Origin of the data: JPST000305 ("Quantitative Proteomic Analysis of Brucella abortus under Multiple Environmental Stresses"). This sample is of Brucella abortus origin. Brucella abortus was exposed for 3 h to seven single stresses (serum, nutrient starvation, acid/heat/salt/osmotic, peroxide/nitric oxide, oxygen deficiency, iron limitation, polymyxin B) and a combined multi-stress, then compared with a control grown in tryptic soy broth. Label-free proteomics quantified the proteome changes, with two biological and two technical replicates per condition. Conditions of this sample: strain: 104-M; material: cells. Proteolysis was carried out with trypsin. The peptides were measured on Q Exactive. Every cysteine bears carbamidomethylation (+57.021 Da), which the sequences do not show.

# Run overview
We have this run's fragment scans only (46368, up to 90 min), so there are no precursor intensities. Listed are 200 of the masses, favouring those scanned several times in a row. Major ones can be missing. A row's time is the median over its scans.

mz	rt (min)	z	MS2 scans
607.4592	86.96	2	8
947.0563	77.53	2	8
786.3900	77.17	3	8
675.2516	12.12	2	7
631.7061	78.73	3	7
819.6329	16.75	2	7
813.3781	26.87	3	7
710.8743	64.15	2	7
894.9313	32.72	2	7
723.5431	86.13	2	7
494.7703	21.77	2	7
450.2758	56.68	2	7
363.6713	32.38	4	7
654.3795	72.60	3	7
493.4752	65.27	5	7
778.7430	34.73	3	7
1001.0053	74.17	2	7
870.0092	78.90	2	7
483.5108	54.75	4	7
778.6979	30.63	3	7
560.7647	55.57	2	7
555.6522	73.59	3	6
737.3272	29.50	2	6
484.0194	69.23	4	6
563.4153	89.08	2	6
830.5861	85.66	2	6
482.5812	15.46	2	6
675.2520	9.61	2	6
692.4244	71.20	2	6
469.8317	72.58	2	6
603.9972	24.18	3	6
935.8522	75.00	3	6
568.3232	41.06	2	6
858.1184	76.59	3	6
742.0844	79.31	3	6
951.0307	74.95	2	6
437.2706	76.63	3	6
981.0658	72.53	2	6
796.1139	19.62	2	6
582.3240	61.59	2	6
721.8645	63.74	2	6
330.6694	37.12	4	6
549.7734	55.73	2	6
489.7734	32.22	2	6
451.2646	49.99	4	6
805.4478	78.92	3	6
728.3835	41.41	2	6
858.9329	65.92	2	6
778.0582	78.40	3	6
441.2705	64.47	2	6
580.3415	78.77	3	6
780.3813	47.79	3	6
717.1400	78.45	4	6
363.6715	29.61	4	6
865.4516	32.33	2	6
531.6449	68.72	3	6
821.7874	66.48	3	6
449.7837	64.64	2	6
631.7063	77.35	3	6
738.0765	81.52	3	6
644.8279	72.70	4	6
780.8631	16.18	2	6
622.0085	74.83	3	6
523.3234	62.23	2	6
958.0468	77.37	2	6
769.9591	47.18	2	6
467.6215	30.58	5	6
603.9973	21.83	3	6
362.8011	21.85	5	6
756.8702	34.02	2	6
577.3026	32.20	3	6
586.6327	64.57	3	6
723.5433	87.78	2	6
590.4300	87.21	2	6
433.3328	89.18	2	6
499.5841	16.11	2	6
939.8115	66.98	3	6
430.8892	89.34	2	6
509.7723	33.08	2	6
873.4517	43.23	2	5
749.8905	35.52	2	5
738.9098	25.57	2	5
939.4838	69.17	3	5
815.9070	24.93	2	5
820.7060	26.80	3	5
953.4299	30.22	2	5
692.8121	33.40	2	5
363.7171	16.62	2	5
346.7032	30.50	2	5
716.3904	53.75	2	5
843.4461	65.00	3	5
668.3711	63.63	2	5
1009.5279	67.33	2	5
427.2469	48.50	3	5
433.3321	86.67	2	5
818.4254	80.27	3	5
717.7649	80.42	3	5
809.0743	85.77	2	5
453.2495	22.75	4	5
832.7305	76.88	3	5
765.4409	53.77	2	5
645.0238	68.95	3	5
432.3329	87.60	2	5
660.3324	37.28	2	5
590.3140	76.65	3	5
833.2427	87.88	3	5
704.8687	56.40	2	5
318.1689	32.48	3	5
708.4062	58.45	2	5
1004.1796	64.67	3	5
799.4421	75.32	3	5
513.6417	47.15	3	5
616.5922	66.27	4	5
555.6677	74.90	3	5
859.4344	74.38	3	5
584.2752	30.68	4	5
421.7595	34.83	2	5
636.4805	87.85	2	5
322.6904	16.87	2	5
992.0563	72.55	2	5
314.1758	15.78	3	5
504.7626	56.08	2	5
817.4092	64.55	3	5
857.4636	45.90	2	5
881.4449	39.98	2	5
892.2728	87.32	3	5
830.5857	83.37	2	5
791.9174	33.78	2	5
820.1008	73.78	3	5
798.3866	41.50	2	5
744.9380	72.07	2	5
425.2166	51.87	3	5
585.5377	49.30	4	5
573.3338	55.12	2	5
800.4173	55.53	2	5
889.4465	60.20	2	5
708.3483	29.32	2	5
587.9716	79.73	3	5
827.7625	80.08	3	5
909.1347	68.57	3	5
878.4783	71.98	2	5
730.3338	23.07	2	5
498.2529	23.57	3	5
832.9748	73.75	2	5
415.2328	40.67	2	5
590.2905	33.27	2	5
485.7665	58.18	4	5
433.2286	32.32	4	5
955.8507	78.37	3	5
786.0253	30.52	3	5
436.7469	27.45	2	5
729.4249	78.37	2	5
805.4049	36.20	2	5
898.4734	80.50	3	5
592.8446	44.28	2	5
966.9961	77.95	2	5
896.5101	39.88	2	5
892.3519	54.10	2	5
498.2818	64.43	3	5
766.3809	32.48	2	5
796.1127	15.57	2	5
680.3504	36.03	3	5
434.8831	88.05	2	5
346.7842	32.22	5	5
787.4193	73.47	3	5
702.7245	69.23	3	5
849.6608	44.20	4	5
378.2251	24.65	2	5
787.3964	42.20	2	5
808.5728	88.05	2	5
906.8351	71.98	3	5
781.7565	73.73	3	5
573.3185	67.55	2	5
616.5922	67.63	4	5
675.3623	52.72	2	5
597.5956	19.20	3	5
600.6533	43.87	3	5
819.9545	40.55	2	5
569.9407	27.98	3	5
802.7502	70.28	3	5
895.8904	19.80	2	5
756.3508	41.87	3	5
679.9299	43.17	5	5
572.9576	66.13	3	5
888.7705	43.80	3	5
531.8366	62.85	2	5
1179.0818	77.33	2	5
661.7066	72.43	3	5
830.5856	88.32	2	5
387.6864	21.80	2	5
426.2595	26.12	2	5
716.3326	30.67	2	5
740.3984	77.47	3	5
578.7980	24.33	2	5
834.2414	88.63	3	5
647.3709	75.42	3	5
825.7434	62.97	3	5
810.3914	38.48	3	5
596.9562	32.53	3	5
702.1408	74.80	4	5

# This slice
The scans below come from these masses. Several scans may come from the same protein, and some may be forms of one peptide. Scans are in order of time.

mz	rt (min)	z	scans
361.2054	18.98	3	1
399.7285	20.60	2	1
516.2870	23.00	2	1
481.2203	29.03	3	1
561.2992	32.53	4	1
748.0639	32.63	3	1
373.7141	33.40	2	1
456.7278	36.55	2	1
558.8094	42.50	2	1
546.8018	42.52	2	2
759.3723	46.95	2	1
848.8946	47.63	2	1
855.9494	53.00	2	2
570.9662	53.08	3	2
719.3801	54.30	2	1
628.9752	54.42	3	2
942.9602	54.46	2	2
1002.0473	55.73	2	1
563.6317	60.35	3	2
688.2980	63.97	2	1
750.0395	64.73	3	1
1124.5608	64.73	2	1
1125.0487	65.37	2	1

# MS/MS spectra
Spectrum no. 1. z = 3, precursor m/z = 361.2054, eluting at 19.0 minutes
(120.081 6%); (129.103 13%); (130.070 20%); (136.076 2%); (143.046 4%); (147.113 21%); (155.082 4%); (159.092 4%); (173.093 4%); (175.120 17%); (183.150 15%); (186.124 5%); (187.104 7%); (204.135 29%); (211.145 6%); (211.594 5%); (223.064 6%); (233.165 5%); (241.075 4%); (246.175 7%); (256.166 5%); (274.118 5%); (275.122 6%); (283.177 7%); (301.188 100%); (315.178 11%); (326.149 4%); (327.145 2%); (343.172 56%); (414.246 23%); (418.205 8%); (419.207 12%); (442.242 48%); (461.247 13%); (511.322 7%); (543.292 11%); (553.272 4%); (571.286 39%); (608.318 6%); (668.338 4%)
Peak annotations: y3 (301.188) | b3 (343.172) | b4 (442.242) | b5 (571.286) | y2 (204.135) | a4 (414.246) | y1 (147.113) | int. PI-CO (183.150) | y1-H2O (129.103) | a3 (315.178) | a5 (543.292) | y5 (511.322) | y3-H2O (283.177) | int. PI (211.145) | y2-H2O (186.124) | y5²⁺ (256.166) | int. PG (155.082) | b6 (668.338) | b5-H2O (553.272) | b3-NH3 (326.149)
Interpretation: RGEVEPIPGK
Reliability: 0.99
Source protein: nitrate reductase (quinone) (narG, Q577B4)

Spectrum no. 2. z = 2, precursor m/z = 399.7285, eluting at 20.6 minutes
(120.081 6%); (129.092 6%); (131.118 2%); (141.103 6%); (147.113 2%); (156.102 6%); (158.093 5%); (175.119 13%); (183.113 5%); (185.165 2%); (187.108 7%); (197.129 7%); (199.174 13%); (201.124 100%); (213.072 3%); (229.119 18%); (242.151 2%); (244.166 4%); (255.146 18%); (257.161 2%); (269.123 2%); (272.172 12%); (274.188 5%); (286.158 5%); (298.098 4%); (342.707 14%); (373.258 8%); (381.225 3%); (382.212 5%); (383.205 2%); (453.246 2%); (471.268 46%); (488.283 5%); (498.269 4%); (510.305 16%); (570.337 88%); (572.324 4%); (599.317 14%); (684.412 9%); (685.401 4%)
Peak annotations: a2 (201.124) | y5 (570.337) | y4 (471.268) | b2 (229.119) | y2-NH3 (255.146) | y1 (175.119) | y2 (272.172) | y1-NH3 (158.093) | y3-NH3 (383.205)
Interpretation: DIVAQPR
Reliability: 0.60
Source protein: nitrate reductase (quinone) (narG, Q577B4), if the peptide is right

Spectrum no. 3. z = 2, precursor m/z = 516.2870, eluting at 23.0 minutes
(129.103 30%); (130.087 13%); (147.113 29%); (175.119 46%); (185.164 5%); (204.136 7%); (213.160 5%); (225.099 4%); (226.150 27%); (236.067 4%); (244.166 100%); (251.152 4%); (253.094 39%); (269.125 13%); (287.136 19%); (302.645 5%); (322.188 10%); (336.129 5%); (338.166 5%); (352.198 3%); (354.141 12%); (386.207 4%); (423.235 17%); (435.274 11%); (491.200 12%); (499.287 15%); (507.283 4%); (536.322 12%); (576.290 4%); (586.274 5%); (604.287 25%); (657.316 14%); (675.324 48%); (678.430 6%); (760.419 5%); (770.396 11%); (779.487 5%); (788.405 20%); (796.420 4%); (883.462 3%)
Peak annotations: y2 (244.166) | b6 (675.324) | b2 (253.094) | y1-H2O (129.103) | y1 (147.113) | b5 (604.287) | b7 (788.405) | int. THLA (423.235) | b6-H2O (657.316) | y1-NH3 (130.087) | b4 (491.200) | b3 (354.141) | int. HLAI (435.274) | b7-H2O (770.396) | int. HLA (322.188) | y6 (678.430) | b5²⁺ (302.645) | b5-H2O (586.274) | b3-H2O (336.129) | b6²⁺ (338.166) | y7 (779.487) | int. HL (251.152) | a2 (225.099) | prec-H2O²⁺ (507.283) | a5 (576.290) | int. THL (352.198)
Interpretation: DHTHLAIPK
Reliability: 0.99
Source protein: nitrate reductase (quinone) (narG, Q577B4)

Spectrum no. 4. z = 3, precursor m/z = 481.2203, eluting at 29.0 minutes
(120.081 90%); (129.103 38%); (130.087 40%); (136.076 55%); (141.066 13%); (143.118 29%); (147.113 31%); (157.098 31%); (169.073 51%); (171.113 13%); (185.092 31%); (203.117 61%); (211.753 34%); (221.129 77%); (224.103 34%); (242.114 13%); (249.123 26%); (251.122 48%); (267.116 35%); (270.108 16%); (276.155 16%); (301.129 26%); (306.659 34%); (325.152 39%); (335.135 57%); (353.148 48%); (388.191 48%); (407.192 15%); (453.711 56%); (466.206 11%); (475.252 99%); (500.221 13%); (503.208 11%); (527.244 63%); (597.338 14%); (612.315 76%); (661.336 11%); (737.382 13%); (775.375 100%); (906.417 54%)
Peak annotations: y6 (775.375) | y4 (475.252) | imm F (120.081) | int. TF-CO (221.129) | y5 (612.315) | y8²⁺ (527.244) | y7²⁺ (453.711) | imm Y (136.076) | y7 (906.417) | y6²⁺ (388.191) | y1-NH3 (130.087) | y1-H2O (129.103) | y5²⁺ (306.659) | y1 (147.113) | int. TF (249.123) | int. YH (301.129) | y2 (276.155) | b3-H2O (270.108) | int. GTTF (407.192) | int. HAQE (466.206) | int. MYHA (503.208)
Interpretation: EGTTFMYHAQEK
Reliability: 0.99
Source protein: nitrate reductase (quinone) (narG, Q577B4)

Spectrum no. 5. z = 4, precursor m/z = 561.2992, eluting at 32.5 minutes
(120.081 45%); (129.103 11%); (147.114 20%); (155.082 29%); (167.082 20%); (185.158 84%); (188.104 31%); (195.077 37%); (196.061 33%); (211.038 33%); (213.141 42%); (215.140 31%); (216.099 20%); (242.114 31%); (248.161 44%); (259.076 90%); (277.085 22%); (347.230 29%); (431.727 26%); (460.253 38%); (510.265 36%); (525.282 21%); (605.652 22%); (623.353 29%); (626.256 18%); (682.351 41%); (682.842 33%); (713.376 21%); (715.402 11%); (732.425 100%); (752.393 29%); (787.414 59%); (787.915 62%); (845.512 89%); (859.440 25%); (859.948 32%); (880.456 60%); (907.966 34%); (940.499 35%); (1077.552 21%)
Peak annotations: y15²⁺ 13C (787.915) | y15²⁺ (787.414) | y13²⁺ (682.351) | y9 (940.499) | y18²⁺ (907.966) | y17²⁺ 13C (859.948) | y17²⁺ (859.440) | y18³⁺ (605.652) | y15³⁺ (525.282) | y10 (1077.552) | y6 (713.376)
Interpretation: IVNTPGSPLTGQHGGIHNSVTR
Reliability: 0.90
Source protein: nitrate reductase (quinone) (narG, Q577B4)

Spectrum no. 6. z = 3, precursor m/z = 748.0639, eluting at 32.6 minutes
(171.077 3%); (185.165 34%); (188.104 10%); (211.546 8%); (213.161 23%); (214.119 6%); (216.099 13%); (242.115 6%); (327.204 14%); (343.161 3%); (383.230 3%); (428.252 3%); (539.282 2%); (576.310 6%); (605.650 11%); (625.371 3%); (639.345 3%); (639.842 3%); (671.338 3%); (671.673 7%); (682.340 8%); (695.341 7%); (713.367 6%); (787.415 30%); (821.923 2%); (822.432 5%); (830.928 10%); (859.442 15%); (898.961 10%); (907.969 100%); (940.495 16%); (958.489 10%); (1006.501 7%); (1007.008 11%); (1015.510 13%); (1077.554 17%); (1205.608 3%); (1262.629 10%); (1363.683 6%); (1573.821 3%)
The same neutral mass as scan 5, at another charge and at about the same time. Shared peaks include scan 5's y6, y9, y10, y13²⁺, y15²⁺, y17²⁺ and y18²⁺.
Peak annotations: y18²⁺ (907.969) | a2 (185.165) | y15²⁺ (787.415) | b2 (213.161) | y10 (1077.554) | y9 (940.495) | y17²⁺ (859.442) | b3 (327.204) | int. NT (216.099) | y20²⁺ (1015.510) | y20-NH3²⁺ (1007.008) | y12 (1262.629) | y19²⁺ (958.489) | y18-H2O²⁺ (898.961) | y16²⁺ (830.928) | int. NT-CO (188.104) | y13²⁺ (682.340) | y20-H2O²⁺ (1006.501) | int. PGS (242.115) | y6 (713.367) | y5 (576.310) | y13 (1363.683) | int. VN (214.119) | y15 (1573.821) | b4 (428.252) | y11 (1205.608) | int. TPGS (343.161) | y16-H2O²⁺ (821.923) | y10²⁺ (539.282)
Interpretation: IVNTPGSPLTGQHGGIHNSVTR
Reliability: 0.99
Source protein: nitrate reductase (quinone) (narG, Q577B4)

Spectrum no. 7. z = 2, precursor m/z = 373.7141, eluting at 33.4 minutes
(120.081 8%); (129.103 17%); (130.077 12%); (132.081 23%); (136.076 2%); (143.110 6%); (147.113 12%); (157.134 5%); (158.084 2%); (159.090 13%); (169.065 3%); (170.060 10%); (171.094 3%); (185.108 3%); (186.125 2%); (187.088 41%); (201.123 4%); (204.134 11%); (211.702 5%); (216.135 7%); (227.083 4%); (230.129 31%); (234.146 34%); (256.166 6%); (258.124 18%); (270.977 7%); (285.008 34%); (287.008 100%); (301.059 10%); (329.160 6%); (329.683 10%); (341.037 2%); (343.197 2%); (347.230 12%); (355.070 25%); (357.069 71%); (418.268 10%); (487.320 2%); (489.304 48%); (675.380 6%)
Peak annotations: y5 (489.304) | y2 (234.146) | a2 (230.129) | b2 (258.124) | y1-H2O (129.103) | imm W (159.090) | y1 (147.113) | y3 (347.230) | y4 (418.268) | y6-NH3²⁺ (329.683) | y2-H2O (216.135) | b3 (329.160) | int. AAL (256.166) | y6 (675.380) | y4-NH3²⁺ (201.123) | int. AALS (343.197)
Interpretation: AWAALSK
Reliability: 0.99
Source protein: nitrate reductase (quinone) (narG, Q577B4)

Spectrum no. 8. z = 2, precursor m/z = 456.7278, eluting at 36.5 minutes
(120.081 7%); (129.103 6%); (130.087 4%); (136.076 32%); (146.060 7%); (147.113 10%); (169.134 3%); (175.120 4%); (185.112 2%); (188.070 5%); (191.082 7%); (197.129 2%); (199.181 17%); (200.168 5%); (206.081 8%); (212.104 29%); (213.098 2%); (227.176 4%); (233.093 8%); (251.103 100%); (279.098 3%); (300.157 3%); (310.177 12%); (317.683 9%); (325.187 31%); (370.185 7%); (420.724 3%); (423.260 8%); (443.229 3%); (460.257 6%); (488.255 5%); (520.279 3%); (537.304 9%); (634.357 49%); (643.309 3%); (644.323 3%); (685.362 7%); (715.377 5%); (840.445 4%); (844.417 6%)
Peak annotations: a2 (251.103) | y5 (634.357) | imm Y (136.076) | int. PNL (325.187) | int. PN (212.104) | y2 (310.177) | y1 (147.113) | y4 (537.304) | y5²⁺ (317.683) | y3 (423.260) | y1-H2O (129.103) | int. YPNL (488.255) | y1-NH3 (130.087) | y4-NH3 (520.279) | b2 (279.098)
Interpretation: DYPNLYK
Reliability: 0.99
Source protein: nitrate reductase (quinone) (narG, Q577B4)

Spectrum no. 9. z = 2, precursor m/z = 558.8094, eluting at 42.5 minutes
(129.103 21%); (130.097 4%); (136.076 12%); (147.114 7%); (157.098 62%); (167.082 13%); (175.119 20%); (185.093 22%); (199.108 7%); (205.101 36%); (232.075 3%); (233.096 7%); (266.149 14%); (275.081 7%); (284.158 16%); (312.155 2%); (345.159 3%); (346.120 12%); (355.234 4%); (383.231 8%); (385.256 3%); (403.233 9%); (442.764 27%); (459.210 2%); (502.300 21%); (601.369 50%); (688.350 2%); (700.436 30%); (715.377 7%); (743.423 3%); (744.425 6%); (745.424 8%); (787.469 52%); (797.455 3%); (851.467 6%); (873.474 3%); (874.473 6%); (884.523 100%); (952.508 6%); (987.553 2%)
Peak annotations: y8 (884.523) | int. PS-CO (157.098) | y7 (787.469) | y5 (601.369) | a2 (205.101) | y6 (700.436) | y8²⁺ (442.764) | int. PS (185.093) | y4 (502.300) | y1 (175.119) | int. PS-H2O (167.082) | y3 (403.233) | int. PSVV (383.231) | b2 (233.096)
Interpretation: TMPSVVVVER
Reliability: 0.99
Source protein: nitrate reductase (quinone) (narG, Q577B4)

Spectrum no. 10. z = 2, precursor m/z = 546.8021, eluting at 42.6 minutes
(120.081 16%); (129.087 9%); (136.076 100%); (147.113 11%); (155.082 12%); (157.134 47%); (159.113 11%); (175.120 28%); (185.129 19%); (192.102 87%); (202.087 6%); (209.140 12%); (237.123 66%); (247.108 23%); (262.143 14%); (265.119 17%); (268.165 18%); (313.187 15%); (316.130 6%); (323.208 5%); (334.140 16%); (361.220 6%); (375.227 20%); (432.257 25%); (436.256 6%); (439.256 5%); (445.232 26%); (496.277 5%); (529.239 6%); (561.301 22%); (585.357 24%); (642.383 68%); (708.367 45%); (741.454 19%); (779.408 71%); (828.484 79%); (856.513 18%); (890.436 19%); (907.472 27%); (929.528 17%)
Peak annotations: imm Y (136.076) | y8 (828.484) | y6 (642.383) | a2 (237.123) | y5 (585.357) | b2-H2O (247.108) | y3 (375.227) | y7 (741.454) | int. GPL (268.165) | y9 (929.528) | b2 (265.119) | b3-H2O (334.140) | y6-NH3²⁺ (313.187) | y2 (262.143) | int. GP (155.082) | y1 (147.113) | int. PLLD (439.256)
Interpretation: YTSVGPLLDK
Reliability: 0.99
Source protein: nitrate reductase (quinone) (narG, Q577B4)

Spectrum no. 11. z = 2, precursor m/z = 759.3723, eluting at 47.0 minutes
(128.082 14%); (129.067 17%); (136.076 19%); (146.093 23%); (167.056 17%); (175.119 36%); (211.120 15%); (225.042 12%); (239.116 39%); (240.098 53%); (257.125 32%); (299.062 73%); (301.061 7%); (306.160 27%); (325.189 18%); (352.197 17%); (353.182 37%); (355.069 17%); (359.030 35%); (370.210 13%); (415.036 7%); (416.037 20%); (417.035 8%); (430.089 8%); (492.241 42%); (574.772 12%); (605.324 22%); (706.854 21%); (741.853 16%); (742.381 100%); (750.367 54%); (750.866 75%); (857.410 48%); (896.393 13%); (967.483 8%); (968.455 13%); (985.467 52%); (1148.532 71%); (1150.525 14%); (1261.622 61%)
Peak annotations: y5 (742.381) | prec-H2O²⁺ 13C (750.866) | y8 (1148.532) | y9 (1261.622) | prec-H2O²⁺ (750.367) | b2-NH3 (240.098) | y7 (985.467) | y6 (857.410) | y3 (492.241) | b2-H2O (239.116) | b3-NH3 (353.182) | y1 (175.119) | b2 (257.125) | y2 (306.160) | y4 (605.324) | imm Y (136.076) | b3-H2O (352.197) | b3 (370.210) | b7-NH3 (896.393) | y8²⁺ (574.772)
Interpretation: QQLYQDHLWMR
Reliability: 0.99
Source protein: nitrate reductase (quinone) (narG, Q577B4)

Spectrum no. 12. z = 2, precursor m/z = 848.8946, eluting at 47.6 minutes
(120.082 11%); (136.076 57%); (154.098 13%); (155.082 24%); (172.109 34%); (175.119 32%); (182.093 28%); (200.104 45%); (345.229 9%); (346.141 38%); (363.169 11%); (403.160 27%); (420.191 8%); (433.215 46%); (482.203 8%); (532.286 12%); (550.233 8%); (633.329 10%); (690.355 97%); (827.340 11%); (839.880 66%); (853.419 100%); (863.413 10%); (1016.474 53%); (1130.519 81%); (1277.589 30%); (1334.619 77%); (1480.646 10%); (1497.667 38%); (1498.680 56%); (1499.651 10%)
Peak annotations: y8 (853.419) | y7 (690.355) | y10 (1130.519) | y12 (1334.619) | prec-H2O²⁺ (839.880) | imm Y (136.076) | y13 13C (1498.680) | y9 (1016.474) | y4 (433.215) | b2 (200.104) | b3-NH3 (346.141) | y13 (1497.667) | a2 (172.109) | y1 (175.119) | y11 (1277.589) | b2-H2O (182.093) | b4-NH3 (403.160) | y5 (532.286) | imm F (120.082) | b7-NH3 (827.340) | b3 (363.169) | y6 (633.329) | y13-NH3 (1480.646) | b5-NH3 (550.233) | int. YGFN (482.203) | b4 (420.191)
Interpretation: QAYGFNYYGTVGSNR
Reliability: 0.99
Source protein: nitrate reductase (quinone) (narG, Q577B4)

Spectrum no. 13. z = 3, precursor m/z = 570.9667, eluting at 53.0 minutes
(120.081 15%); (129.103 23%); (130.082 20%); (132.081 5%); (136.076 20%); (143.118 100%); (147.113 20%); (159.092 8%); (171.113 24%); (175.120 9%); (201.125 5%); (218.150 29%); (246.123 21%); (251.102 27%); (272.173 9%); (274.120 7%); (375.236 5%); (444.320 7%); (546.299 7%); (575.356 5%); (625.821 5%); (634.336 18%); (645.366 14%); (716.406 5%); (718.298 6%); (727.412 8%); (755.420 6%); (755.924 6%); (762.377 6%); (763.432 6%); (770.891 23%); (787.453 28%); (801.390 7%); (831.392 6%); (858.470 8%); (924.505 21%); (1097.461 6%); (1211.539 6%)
Peak annotations: a2 (143.118) | y2 (218.150) | y7 (787.453) | b2 (171.113) | y1-H2O (129.103) | y13²⁺ (770.891) | int. SW-CO (246.123) | y8 (924.505) | y1 (147.113) | y11²⁺ (634.336) | imm W (159.092) | y4 (444.320) | int. SW (274.120) | y13-NH3²⁺ (762.377) | y11-NH3²⁺ (625.821) | y2-NH3 (201.125)
Interpretation: GISWNTQHEVDLLAK
Reliability: 0.99
Source protein: nitrate reductase (quinone) (narG, Q577B4)

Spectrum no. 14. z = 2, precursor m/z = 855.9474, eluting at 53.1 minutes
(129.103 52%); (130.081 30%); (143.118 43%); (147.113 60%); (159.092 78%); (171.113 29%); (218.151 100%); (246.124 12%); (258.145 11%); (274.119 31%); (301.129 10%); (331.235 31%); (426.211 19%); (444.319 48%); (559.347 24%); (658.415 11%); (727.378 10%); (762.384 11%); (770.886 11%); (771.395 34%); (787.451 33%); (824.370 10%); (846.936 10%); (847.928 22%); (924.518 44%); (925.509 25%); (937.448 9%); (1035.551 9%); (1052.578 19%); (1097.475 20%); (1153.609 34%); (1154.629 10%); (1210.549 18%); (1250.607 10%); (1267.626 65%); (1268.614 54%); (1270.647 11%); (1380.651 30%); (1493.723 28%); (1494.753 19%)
The same neutral mass as scan 13, at another charge and at about the same time. Shared peaks include that scan's b2, y1, y2, y4, y7, y8 and y13²⁺.
Peak annotations: y2 (218.151) | imm W (159.092) | y1 (147.113) | y1-H2O (129.103) | y4 (444.319) | y8 (924.518) | a2 (143.118) | y7 (787.451) | y3 (331.235) | int. SW (274.119) | b12 (1380.651) | b2 (171.113) | y5 (559.347) | b4-H2O (426.211) | y9 (1052.578) | int. SW-CO (246.124) | y13²⁺ (770.886) | b3 (258.145) | y13-NH3²⁺ (762.384) | y6 (658.415) | y12²⁺ (727.378) | int. WN (301.129) | prec-H2O²⁺ (846.936) | y9-NH3 (1035.551)
Interpretation: GISWNTQHEVDLLAK
Reliability: 0.99
Source protein: nitrate reductase (quinone) (narG, Q577B4)

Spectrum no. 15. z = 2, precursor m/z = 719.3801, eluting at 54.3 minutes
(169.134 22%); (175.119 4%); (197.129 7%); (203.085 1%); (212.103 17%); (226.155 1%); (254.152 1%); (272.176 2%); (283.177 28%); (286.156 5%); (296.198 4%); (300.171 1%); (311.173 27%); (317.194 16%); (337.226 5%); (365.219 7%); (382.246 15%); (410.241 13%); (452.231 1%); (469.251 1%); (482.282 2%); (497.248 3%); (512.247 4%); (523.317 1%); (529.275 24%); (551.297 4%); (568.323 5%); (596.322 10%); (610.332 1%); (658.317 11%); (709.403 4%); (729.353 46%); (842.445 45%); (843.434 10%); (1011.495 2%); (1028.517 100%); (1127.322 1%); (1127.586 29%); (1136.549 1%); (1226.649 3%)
Peak annotations: y9 (1028.517) | y7 (729.353) | y8 (842.445) | y10 (1127.586) | a4 (283.177) | b4 (311.173) | y5 (529.275) | int. PV-CO (169.134) | b3 (212.103) | y3 (317.194) | a5 (382.246) | b5 (410.241) | y6 (658.317) | b6 (596.322) | int. PV (197.129) | a6 (568.323) | int. VW (286.156) | y1 (175.119) | y5-NH3 (512.247) | b7 (709.403) | int. PVV (296.198) | y11 (1226.649) | y9-NH3 (1011.495) | int. WI-CO (272.176) | int. GPV (254.152) | int. WI (300.171)
Interpretation: GGPVVWIAEPDAAR
Reliability: 0.99
Source protein: nitrate reductase (quinone) (narG, Q577B4)

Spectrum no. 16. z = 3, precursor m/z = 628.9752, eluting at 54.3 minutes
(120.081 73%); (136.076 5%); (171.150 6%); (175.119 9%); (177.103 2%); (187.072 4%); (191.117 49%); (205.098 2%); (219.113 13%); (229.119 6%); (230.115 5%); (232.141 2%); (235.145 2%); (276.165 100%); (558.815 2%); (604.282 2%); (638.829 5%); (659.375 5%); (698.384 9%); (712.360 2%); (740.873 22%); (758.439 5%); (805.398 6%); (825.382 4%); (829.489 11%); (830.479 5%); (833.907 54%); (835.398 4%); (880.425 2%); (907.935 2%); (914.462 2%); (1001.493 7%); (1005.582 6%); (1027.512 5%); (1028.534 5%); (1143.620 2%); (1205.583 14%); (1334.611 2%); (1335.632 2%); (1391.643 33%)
Peak annotations: y2 (276.165) | imm F (120.081) | y14²⁺ (833.907) | a2 (191.117) | y12²⁺ (740.873) | b2 (219.113) | y1 (175.119) | y6 (698.384) | y13²⁺ (805.398) | int. ID (229.119) | y10²⁺ (638.829) | imm Y (136.076) | int. GE (187.072) | y9²⁺ (558.815) | y11²⁺ (712.360) | int. FG (205.098) | int. FG-CO (177.103)
Interpretation: AFGEGFCVYRPPIDTR
Reliability: 0.99
Source protein: nitrate reductase (quinone) (narG, Q577B4)

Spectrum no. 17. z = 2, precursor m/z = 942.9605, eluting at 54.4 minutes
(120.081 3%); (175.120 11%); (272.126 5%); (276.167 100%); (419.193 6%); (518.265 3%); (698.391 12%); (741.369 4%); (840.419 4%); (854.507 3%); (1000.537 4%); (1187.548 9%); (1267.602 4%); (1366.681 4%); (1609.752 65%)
The same neutral mass as scan 16, in a different charge state and at about the same time. Shared peaks include scan 16's y1, y2 and y6.
Peak annotations: y2 (276.167) | b14 (1609.752) | y6 (698.391) | y1 (175.120) | b10 (1187.548) | y8-NH3 (1000.537) | imm F (120.081)
Interpretation: AFGEGFCVYRPPIDTR
Reliability: 0.60
Source protein: nitrate reductase (quinone) (narG, Q577B4), if the peptide is right

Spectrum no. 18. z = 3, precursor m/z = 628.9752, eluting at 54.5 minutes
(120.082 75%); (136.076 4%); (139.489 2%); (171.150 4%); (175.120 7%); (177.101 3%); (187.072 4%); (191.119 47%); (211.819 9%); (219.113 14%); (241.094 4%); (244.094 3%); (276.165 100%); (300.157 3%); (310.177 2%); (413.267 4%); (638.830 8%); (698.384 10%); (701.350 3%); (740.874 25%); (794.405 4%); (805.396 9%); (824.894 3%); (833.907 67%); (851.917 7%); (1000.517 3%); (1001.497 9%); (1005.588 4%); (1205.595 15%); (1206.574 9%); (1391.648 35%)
The same precursor as scan 16 and at about the same time. Recurring here: that scan's b2, y1, y2, y6, y10²⁺, y12²⁺, y13²⁺ and y14²⁺.
Peak annotations: y2 (276.165) | imm F (120.082) | y14²⁺ (833.907) | a2 (191.119) | y12²⁺ (740.874) | b2 (219.113) | y6 (698.384) | y13²⁺ (805.396) | y10²⁺ (638.830) | y1 (175.120) | imm Y (136.076) | int. GE (187.072) | y14-H2O²⁺ (824.894) | y8-NH3 (1000.517) | int. GEG (244.094)
Interpretation: AFGEGFCVYRPPIDTR
Reliability: 0.90
Source protein: nitrate reductase (quinone) (narG, Q577B4)

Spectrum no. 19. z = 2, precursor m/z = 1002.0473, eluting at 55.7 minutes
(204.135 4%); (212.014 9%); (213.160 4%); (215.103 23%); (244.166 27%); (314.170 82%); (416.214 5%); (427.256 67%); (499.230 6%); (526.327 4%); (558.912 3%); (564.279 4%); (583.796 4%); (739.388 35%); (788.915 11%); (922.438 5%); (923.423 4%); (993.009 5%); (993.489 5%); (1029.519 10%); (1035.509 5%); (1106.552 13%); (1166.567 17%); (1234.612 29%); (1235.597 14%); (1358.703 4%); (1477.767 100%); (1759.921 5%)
Peak annotations: y14 (1477.767) | b3 (314.170) | b4 (427.256) | y14²⁺ (739.388) | y2 (244.166) | b2 (215.103) | y11 (1166.567) | y15²⁺ (788.915) | y10 (1029.519) | b17 (1759.921) | b5 (526.327) | y11²⁺ (583.796) | int. PTLHD (564.279) | int. VL (213.160)
Interpretation: DVVLVPTLHDTAGELAQPK
Reliability: 0.90
Source protein: nitrate reductase (quinone) (narG, Q577B4)

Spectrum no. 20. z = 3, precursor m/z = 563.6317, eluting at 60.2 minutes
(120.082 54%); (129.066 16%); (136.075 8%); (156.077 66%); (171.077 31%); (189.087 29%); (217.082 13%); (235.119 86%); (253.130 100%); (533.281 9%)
Peak annotations: y2 (253.130) | y2-H2O (235.119) | y1 (156.077) | imm F (120.082) | a2 (189.087) | b2 (217.082)
Interpretation: TDGQPHLVLNFITPH
Reliability: 0.60
Source protein: nitrate reductase (quinone) (narG, Q577B4), if the peptide is right

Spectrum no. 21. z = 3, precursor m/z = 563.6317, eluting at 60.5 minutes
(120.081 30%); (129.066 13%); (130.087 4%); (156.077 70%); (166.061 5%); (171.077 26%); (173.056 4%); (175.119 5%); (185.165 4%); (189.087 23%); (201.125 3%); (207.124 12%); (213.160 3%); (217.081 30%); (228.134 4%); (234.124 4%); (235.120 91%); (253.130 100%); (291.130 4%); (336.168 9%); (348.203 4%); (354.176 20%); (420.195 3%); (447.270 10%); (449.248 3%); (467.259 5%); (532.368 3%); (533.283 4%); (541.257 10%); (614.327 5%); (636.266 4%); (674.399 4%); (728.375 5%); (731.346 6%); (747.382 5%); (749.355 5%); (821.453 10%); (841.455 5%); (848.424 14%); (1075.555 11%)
Peak annotations: y2 (253.130) | y2-H2O (235.120) | y1 (156.077) | b2 (217.081) | imm F (120.081) | a2 (189.087) | y3 (354.176) | b8 (848.424) | b10 (1075.555) | int. PHLV (447.270) | y3-H2O (336.168) | b7-H2O (731.346) | y4 (467.259) | y7 (841.455) | b7 (749.355) | y6 (728.375) | y5 (614.327) | int. PHL (348.203) | int. LN (228.134) | int. PHLVLN (674.399) | int. DG (173.056) | int. LV-CO (185.165) | b6 (636.266) | int. LV (213.160) | int. GQPH (420.195) | y4-H2O (449.248)
Interpretation: TDGQPHLVLNFITPH
Reliability: 0.99
Source protein: nitrate reductase (quinone) (narG, Q577B4)

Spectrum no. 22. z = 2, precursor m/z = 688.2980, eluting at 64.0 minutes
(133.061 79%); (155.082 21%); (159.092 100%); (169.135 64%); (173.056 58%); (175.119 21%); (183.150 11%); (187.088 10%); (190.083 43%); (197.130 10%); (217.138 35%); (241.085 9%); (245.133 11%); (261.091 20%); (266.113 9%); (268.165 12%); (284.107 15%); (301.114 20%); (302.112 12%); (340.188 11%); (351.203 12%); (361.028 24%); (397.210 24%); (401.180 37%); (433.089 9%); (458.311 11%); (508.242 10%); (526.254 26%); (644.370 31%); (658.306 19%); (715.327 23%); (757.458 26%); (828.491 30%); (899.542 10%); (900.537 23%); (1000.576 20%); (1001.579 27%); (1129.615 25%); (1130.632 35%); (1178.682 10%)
Peak annotations: imm W (159.092) | y1 (133.061) | y2-NH3 (173.056) | y2 (190.083) | b3 (401.180) | int. PLEEG (526.254) | int. EGPL (397.210) | y7 (715.327) | y3-H2O (301.114) | y6 (658.306) | int. GPL (268.165) | int. PLE (340.188)
Interpretation: VDWMEGPLEEGN
Reliability: 0.90
Source protein: nitrate reductase (quinone) (narG, Q577B4)
Further peaks fit a co-eluting peptide: LMETAALADLVAR, charge 2, m/z 687.38; its peaks: y1 (175.119) | b2 (245.133) | y4 (458.311) | y6 (644.370) | y7 (757.458) | y8 (828.491) | y10 (1000.576)

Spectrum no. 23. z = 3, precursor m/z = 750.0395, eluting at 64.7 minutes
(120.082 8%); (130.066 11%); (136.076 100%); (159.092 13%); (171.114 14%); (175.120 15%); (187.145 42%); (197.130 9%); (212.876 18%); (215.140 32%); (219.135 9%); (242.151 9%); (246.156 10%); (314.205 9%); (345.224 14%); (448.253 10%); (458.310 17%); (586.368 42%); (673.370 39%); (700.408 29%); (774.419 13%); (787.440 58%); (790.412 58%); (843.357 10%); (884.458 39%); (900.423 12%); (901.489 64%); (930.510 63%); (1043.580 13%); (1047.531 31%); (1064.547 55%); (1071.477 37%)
Peak annotations: imm Y (136.076) | y9 (901.489) | y8 (787.440) | y10 (1064.547) | y6 (586.368) | y9-NH3 (884.458) | b10 (1071.477) | y10-NH3 (1047.531) | y7 (700.408) | y4 (458.310) | y1 (175.120) | y3 (345.224) | int. GI (171.114) | imm W (159.092) | y2 (246.156) | b8 (843.357) | b3 (242.151)
Interpretation: AGIADNDWVEIYNSNGAIVAR
Reliability: 0.99
Source protein: nitrate reductase (quinone) (narG, Q577B4)
Further peaks fit a co-eluting peptide: LTVLSEEQAAYIGVTPQGPFK, charge 3, m/z 750.07; its peaks: b2 (215.140) | y4 (448.253) | y6 (673.370) | y7 (774.419) | y9 (930.510)

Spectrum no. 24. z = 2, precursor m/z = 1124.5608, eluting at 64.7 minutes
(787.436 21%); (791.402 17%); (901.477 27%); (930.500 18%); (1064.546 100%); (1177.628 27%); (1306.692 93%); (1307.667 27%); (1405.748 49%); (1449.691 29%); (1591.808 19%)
The same neutral mass as scan 23, at another charge and at about the same time. Shared peaks include that scan's y8, y9 and y10.
Peak annotations: y10 (1064.546) | y12 (1306.692) | y13 (1405.748) | y9 (901.477) | y11 (1177.628) | y8 (787.436) | y14 (1591.808)
Interpretation: AGIADNDWVEIYNSNGAIVAR
Reliability: 0.90
Source protein: nitrate reductase (quinone) (narG, Q577B4)

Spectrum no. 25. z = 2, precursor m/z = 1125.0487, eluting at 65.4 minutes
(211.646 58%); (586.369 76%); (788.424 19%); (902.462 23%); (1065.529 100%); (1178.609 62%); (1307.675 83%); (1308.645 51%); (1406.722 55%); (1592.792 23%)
Compared with scan 24, this peptide measures about 0.98 Da heavier. Moved by the same mass: that scan's y8 to 788.424, y9 to 902.462, y10 to 1065.529, y11 to 1178.609, y12 to 1307.675.
Peak annotations: y10 (1065.529) | y12 (1307.675) | y6 (586.369) | y11 (1178.609) | y13 (1406.722) | y14 (1592.792) | y9 (902.462) | y8 (788.424)
Interpretation: AGIADNDWVEIYNSN[+0.9840]GAIVAR
Reliability: 0.90
Source protein: nitrate reductase (quinone) (narG, Q577B4)

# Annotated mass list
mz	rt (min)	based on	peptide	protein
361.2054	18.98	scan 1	RGEVEPIPGK	narG
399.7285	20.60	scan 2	DIVAQPR (uncertain)	narG, if the peptide is right
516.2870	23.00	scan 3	DHTHLAIPK	narG
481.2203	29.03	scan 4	EGTTFMYHAQEK	narG
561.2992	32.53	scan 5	IVNTPGSPLTGQHGGIHNSVTR	narG
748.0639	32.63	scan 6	IVNTPGSPLTGQHGGIHNSVTR	narG
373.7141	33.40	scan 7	AWAALSK	narG
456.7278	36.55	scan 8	DYPNLYK	narG
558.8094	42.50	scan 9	TMPSVVVVER	narG
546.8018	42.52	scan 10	YTSVGPLLDK	narG
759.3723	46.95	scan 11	QQLYQDHLWMR	narG
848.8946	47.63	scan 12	QAYGFNYYGTVGSNR	narG
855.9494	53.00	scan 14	GISWNTQHEVDLLAK	narG
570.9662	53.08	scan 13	GISWNTQHEVDLLAK	narG
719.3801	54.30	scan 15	GGPVVWIAEPDAAR	narG
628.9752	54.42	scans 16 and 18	AFGEGFCVYRPPIDTR	narG
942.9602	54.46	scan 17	AFGEGFCVYRPPIDTR (uncertain)	narG, if the peptide is right
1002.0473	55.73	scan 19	DVVLVPTLHDTAGELAQPK	narG
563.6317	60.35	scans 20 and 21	TDGQPHLVLNFITPH	narG
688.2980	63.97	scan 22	VDWMEGPLEEGN	narG
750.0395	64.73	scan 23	AGIADNDWVEIYNSNGAIVAR	narG
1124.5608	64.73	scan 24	AGIADNDWVEIYNSNGAIVAR	narG
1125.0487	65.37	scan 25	AGIADNDWVEIYNSN[+0.9840]GAIVAR	narG

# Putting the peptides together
- Scans 1, 3, 4, 5, 6, 7, 8, 9, 10, 11, 12, 13, 14, 15, 16, 18, 19, 21, 22, 23, 24 and 25: 17 peptides of nitrate reductase (quinone) (narG, Q577B4). These scans cover residues 848-866, 873-899, 901-910, 917-931, 973-979, 984-992, 1045-1071, 1081-1095, 1116-1150, 1159-1192, 1207-1221 and 1233-1244 of its 1244 residues. Scans 2, 17 and 20 may belong here too.